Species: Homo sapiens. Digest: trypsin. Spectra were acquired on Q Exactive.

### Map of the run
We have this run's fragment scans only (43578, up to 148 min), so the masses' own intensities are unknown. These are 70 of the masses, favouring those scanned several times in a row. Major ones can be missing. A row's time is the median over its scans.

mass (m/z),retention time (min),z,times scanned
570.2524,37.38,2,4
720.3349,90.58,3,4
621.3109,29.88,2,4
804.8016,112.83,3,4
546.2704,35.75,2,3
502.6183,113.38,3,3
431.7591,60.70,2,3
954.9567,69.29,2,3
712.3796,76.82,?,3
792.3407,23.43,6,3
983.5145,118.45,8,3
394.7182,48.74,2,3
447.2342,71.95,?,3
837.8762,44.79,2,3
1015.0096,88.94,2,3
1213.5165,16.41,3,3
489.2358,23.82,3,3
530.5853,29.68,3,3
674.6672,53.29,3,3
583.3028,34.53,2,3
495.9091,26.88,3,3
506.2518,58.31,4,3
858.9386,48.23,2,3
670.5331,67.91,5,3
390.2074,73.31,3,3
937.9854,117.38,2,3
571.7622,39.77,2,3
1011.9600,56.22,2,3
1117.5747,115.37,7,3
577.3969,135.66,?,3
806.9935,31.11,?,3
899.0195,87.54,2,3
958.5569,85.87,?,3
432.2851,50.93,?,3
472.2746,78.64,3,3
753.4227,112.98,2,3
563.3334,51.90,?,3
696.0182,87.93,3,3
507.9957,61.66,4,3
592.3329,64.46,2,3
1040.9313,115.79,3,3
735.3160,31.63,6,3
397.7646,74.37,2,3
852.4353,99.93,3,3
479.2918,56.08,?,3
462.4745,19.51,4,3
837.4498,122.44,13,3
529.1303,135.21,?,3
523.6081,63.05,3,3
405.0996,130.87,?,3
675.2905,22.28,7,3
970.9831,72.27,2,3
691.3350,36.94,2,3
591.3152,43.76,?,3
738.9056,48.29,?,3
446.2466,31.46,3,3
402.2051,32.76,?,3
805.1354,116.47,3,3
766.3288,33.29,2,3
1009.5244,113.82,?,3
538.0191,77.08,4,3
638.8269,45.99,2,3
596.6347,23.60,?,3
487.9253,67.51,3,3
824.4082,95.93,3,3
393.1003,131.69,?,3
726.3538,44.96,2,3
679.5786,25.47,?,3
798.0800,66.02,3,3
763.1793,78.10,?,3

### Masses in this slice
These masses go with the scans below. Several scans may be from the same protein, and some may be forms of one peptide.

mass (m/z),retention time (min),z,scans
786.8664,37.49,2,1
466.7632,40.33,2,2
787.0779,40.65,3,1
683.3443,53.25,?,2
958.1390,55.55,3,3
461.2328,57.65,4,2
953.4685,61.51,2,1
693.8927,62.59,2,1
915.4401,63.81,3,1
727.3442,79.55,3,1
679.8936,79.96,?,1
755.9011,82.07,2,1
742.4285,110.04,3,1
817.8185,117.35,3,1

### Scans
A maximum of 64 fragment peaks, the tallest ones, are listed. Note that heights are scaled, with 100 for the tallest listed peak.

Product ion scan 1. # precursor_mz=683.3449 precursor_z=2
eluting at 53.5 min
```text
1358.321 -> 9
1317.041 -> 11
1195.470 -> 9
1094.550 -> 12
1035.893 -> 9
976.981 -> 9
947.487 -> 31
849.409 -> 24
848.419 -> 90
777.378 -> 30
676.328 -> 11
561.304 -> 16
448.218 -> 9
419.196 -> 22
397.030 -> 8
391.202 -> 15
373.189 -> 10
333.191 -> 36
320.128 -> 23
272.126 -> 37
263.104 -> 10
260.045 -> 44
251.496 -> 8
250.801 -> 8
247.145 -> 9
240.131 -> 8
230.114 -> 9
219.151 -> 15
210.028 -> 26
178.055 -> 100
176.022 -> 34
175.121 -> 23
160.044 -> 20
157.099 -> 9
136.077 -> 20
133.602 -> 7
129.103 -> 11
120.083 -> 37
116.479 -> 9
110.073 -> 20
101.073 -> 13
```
What each peak is: 175.121: y1 +R, 333.191: y3 +TG, 448.218: y4 +D, 561.304: y5 +L, 676.328: y6 +D, 777.378: y7 +T, 848.419: y8 +A, 947.487: y9 +V, 1094.550: y10 +F, 157.099: b2 +VG, 272.126: b3 +D, 419.196: b4 +F, 129.103: a2, 391.202: a4, 219.151: FV-CO internal, 247.145: FV internal, 263.104: DF internal, 320.128: GDF internal, 120.083: imm. F
Shortlist: {"VGDFVATDLDTGR": 0.90}

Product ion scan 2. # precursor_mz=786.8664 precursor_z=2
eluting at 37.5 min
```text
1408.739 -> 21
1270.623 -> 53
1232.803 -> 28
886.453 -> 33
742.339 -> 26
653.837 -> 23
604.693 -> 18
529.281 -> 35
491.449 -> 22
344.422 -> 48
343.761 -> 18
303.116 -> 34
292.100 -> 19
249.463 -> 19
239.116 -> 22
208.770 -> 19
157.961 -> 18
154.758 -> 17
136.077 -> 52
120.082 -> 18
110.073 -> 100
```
What each peak is: none
Shortlist: unknown

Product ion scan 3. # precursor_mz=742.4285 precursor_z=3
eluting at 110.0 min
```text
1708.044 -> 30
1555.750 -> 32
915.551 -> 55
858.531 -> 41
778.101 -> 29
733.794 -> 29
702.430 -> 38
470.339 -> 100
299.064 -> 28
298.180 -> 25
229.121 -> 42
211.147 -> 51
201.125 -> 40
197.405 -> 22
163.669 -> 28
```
What each peak is: 470.339: y4, 702.430: y6 +MT, 915.551: y9 +GGV, 229.121: b2 +LD, 201.125: a2
Shortlist: {"LDVTPLSLGIETAGGVMTPLIK": 0.60}

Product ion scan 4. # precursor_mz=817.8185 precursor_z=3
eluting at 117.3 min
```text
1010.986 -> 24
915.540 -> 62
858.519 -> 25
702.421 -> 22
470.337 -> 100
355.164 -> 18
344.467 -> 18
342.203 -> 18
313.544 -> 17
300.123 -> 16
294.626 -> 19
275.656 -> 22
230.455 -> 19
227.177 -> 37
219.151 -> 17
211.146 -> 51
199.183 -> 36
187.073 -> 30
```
What each peak is: 470.337: y4, 702.421: y6 +MT, 858.519: y8 +GV, 915.540: y9 +G, 227.177: b2 +LL, 199.183: a2, 211.146: PL internal, 342.203: LLD internal
Shortlist: {"LLLDVTPLSLGIETAGGVMTPLIK": 0.60}

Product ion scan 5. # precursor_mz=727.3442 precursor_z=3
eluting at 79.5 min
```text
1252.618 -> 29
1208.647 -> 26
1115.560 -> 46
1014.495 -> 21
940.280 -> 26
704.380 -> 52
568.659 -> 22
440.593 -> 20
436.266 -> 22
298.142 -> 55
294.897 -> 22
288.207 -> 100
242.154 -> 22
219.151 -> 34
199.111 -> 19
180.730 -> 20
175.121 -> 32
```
What each peak is: 175.121: y1 +R, 288.207: y2 +L, 704.380: y6, 1014.495: y8 +YF, 1115.560: y9 +T, 1252.618: y10 +H, 242.154: b2 +LQ
Shortlist: {"LQC(cam)YSFEHTYFGPFDLR": 0.90}

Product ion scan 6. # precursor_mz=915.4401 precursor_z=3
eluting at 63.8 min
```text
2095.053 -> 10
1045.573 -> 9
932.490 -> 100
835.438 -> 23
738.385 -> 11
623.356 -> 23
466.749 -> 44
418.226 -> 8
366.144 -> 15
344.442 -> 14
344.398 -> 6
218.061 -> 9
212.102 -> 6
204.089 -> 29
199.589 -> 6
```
What each peak is: 623.356: y5, 738.385: y6 +D, 835.438: y7 +P, 418.226: y7++, 932.490: y8 +P, 466.749: y8++, 1045.573: y9 +L, 218.061: b2 +GC(cam)
Shortlist: {"GC(cam)WTGPPAGQTQSNADALPPDYSVVR": 0.60}

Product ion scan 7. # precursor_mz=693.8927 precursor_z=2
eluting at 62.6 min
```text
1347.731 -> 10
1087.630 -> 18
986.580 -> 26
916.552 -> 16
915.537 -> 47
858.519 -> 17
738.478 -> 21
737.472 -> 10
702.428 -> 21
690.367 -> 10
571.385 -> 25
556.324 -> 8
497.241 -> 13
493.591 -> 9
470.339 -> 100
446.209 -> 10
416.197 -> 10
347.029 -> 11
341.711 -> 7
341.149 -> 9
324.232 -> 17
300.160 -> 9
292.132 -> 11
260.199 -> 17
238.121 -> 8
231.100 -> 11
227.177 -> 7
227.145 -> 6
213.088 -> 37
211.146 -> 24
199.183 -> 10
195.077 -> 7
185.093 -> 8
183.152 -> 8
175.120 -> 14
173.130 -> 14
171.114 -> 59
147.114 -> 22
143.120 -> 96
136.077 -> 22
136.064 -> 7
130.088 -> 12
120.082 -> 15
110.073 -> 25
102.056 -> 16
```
What each peak is: 147.114: y1 +K, 260.199: y2 +I, 470.339: y4 +PL, 571.385: y5 +T, 702.428: y6 +M, 858.519: y8 +GV, 915.537: y9 +G, 986.580: y10 +A, 1087.630: y11 +T, 171.114: b2 +GI, 300.160: b3 +E, 130.088: y1-NH3, 143.120: a2, 183.152: PL-CO internal, 199.183: LI-CO internal, 211.146: PL internal, 213.088: ET-H2O internal, 227.177: LI internal, 231.100: ET internal, 324.232: PLI internal, 102.056: imm. E
Shortlist: {"GIETAGGVMTPLIK": 0.99}

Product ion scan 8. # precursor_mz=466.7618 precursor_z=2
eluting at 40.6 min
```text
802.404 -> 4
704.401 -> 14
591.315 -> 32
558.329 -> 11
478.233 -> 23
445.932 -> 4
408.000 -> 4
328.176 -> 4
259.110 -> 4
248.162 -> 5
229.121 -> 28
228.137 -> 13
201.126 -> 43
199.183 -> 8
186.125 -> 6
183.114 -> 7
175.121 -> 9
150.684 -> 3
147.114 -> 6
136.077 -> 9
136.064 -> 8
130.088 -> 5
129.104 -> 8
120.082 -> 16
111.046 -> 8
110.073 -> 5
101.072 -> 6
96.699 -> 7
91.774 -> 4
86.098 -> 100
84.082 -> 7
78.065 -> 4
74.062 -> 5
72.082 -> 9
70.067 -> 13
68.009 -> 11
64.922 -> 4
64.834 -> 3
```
What each peak is: 175.121: y1 +R, 478.233: y4 +TSD, 591.315: y5 +L, 704.401: y6 +L, 229.121: b2 +LD, 802.404: y7-NH3, 201.126: a2, 74.062: imm. T, 86.098: imm. L/I
Shortlist: {"LDLLTSDR": 0.95}

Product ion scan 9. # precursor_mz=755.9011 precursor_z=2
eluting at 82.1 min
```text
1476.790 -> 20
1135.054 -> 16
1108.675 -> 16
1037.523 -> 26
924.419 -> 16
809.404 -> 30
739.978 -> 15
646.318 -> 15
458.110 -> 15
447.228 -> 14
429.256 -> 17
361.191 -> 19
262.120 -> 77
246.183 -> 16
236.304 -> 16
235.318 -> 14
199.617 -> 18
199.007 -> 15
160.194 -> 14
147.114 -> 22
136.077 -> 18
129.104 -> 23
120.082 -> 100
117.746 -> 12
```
What each peak is: 147.114: y1 +K, 246.183: y2 +V, 809.404: y7, 1037.523: y9 +LD, 262.120: b3 +GGF, 361.191: b4 +V, 129.104: y1-H2O, 120.082: imm. F
Shortlist: {"GGFVLLDGETFEVK": 0.99}

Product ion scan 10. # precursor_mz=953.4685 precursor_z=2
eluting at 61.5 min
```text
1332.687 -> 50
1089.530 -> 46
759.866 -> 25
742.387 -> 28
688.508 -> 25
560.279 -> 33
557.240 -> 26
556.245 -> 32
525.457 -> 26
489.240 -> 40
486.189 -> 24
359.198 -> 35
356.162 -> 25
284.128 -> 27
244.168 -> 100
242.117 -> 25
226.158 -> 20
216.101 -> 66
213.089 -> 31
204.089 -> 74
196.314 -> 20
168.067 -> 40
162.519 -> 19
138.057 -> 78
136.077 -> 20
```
What each peak is: 244.168: y2 +PK, 359.198: y3 +D, 1332.687: y12, 216.101: b2 +NT, 356.162: b4-H2O, 486.189: b5-NH3, 556.245: b6-H2O, 136.077: imm. Y
Shortlist: {"NTGTEAPDYLATVDVDPK": 0.60}

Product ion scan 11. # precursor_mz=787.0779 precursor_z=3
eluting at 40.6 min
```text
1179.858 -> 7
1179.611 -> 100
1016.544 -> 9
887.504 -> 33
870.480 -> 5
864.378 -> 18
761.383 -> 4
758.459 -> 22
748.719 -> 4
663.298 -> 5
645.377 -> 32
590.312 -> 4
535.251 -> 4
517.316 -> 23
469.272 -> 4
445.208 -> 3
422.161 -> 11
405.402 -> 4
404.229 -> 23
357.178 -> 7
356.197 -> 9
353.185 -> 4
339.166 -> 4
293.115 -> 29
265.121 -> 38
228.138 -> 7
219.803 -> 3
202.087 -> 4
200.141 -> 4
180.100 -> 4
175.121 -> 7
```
What each peak is: none
Shortlist: no peptide assigned

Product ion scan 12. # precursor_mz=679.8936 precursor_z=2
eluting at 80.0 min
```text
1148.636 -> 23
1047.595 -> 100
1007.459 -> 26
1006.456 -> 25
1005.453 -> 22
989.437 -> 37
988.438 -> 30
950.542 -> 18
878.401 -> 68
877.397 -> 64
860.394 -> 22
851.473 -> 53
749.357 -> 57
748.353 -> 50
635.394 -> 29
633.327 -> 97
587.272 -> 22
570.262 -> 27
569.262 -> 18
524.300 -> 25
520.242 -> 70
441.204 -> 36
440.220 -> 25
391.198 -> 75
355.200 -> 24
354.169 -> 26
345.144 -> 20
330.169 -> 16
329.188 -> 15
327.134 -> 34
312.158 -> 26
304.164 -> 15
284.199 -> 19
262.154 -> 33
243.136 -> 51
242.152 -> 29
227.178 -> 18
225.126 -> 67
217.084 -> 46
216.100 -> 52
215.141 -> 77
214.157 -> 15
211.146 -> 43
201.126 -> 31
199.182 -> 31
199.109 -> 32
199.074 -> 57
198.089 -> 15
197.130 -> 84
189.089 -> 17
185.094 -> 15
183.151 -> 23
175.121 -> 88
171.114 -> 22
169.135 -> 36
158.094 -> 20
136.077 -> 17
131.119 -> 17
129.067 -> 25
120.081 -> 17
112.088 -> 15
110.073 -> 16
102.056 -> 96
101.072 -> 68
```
What each peak is: 175.121: y1 +R, 262.154: y2 +S, 635.394: y5 +FIL, 851.473: y7 +TD, 950.542: y8 +V, 1047.595: y9 +P, 524.300: y9++, 1148.636: y10 +T, 211.146: b2 +LP, 158.094: y1-NH3, 183.151: a2, 284.199: a3, 112.088: imm. R-NH3, 120.081: imm. F
Shortlist: {"LPTPVTDFILSR": 0.99}
Apparently also in the isolation window: ELESQISELQEDLESER, charge 3, m/z 678.66; its peaks: 243.136: b2, 304.164: y2, 391.198: y3, 520.242: y4, 587.272: b5, 633.327: y5, 748.353: y6, 877.397: y7, 1005.453: y8

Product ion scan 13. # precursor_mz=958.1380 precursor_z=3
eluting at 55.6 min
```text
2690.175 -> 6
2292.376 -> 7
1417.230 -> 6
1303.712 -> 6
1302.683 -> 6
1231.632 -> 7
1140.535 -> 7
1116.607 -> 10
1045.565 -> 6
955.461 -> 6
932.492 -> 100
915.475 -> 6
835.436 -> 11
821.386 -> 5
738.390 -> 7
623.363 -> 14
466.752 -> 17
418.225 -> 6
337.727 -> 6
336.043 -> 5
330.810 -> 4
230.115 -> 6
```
What each peak is: 623.363: y5, 738.390: y6 +D, 835.436: y7 +P, 418.225: y7++, 932.492: y8 +P, 466.752: y8++, 1045.565: y9 +L, 1116.607: y10 +A, 1231.632: y11 +D, 1302.683: y12 +A, 955.461: b9, 1140.535: b11 +GQ, 821.386: b16++, 915.475: y8-NH3, 230.115: QT internal
Shortlist: {"KGC(cam)WTGPPAGQTQSNADALPPDYSVVR": 0.90}

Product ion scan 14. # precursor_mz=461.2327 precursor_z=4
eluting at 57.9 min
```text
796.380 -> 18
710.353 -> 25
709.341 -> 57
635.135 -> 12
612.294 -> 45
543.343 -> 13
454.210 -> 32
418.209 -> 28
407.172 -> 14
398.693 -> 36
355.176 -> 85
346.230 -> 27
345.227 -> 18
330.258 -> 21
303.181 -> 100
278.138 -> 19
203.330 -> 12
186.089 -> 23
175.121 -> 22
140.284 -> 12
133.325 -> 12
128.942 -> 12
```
What each peak is: 175.121: y1 +R, 303.181: y2 +Q, 709.341: y6, 355.176: y6++, 796.380: b7, 186.089: GQ internal
Shortlist: {"VTGDLFYTHVTTM(ox)GQR": 0.90}

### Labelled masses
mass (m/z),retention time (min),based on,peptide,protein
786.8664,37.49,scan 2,not assigned,-
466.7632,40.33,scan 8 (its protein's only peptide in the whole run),LDLLTSDR,ENKD1 (rests on one peptide)
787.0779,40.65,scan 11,not assigned,-
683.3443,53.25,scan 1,VGDFVATDLDTGR,-
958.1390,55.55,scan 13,KGC(cam)WTGPPAGQTQSNADALPPDYSVVR,LYPD5
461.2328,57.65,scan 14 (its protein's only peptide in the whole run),VTGDLFYTHVTTM(ox)GQR,SLC43A1 (rests on one peptide)
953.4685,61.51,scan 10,NTGTEAPDYLATVDVDPK (uncertain),"SELENBP1, if the peptide is right"
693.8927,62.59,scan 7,GIETAGGVMTPLIK,HSPA2
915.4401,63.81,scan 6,GC(cam)WTGPPAGQTQSNADALPPDYSVVR (uncertain),"LYPD5, if the peptide is right"
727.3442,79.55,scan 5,LQC(cam)YSFEHTYFGPFDLR,LYPD5
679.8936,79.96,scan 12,LPTPVTDFILSR,SDR9C7
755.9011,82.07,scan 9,GGFVLLDGETFEVK,SELENBP1
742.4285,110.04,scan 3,LDVTPLSLGIETAGGVMTPLIK (uncertain),"HSPA2, if the peptide is right"
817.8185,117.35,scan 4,LLLDVTPLSLGIETAGGVMTPLIK (uncertain),"HSPA2, if the peptide is right"

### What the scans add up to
- Scans 5 and 13: 2 peptides of Ly6/PLAUR domain-containing protein 5 (LYPD5, Q6UWN5). These scans cover residues 26-42 and 75-101 of its 251 residues. Scan 6 may belong here too.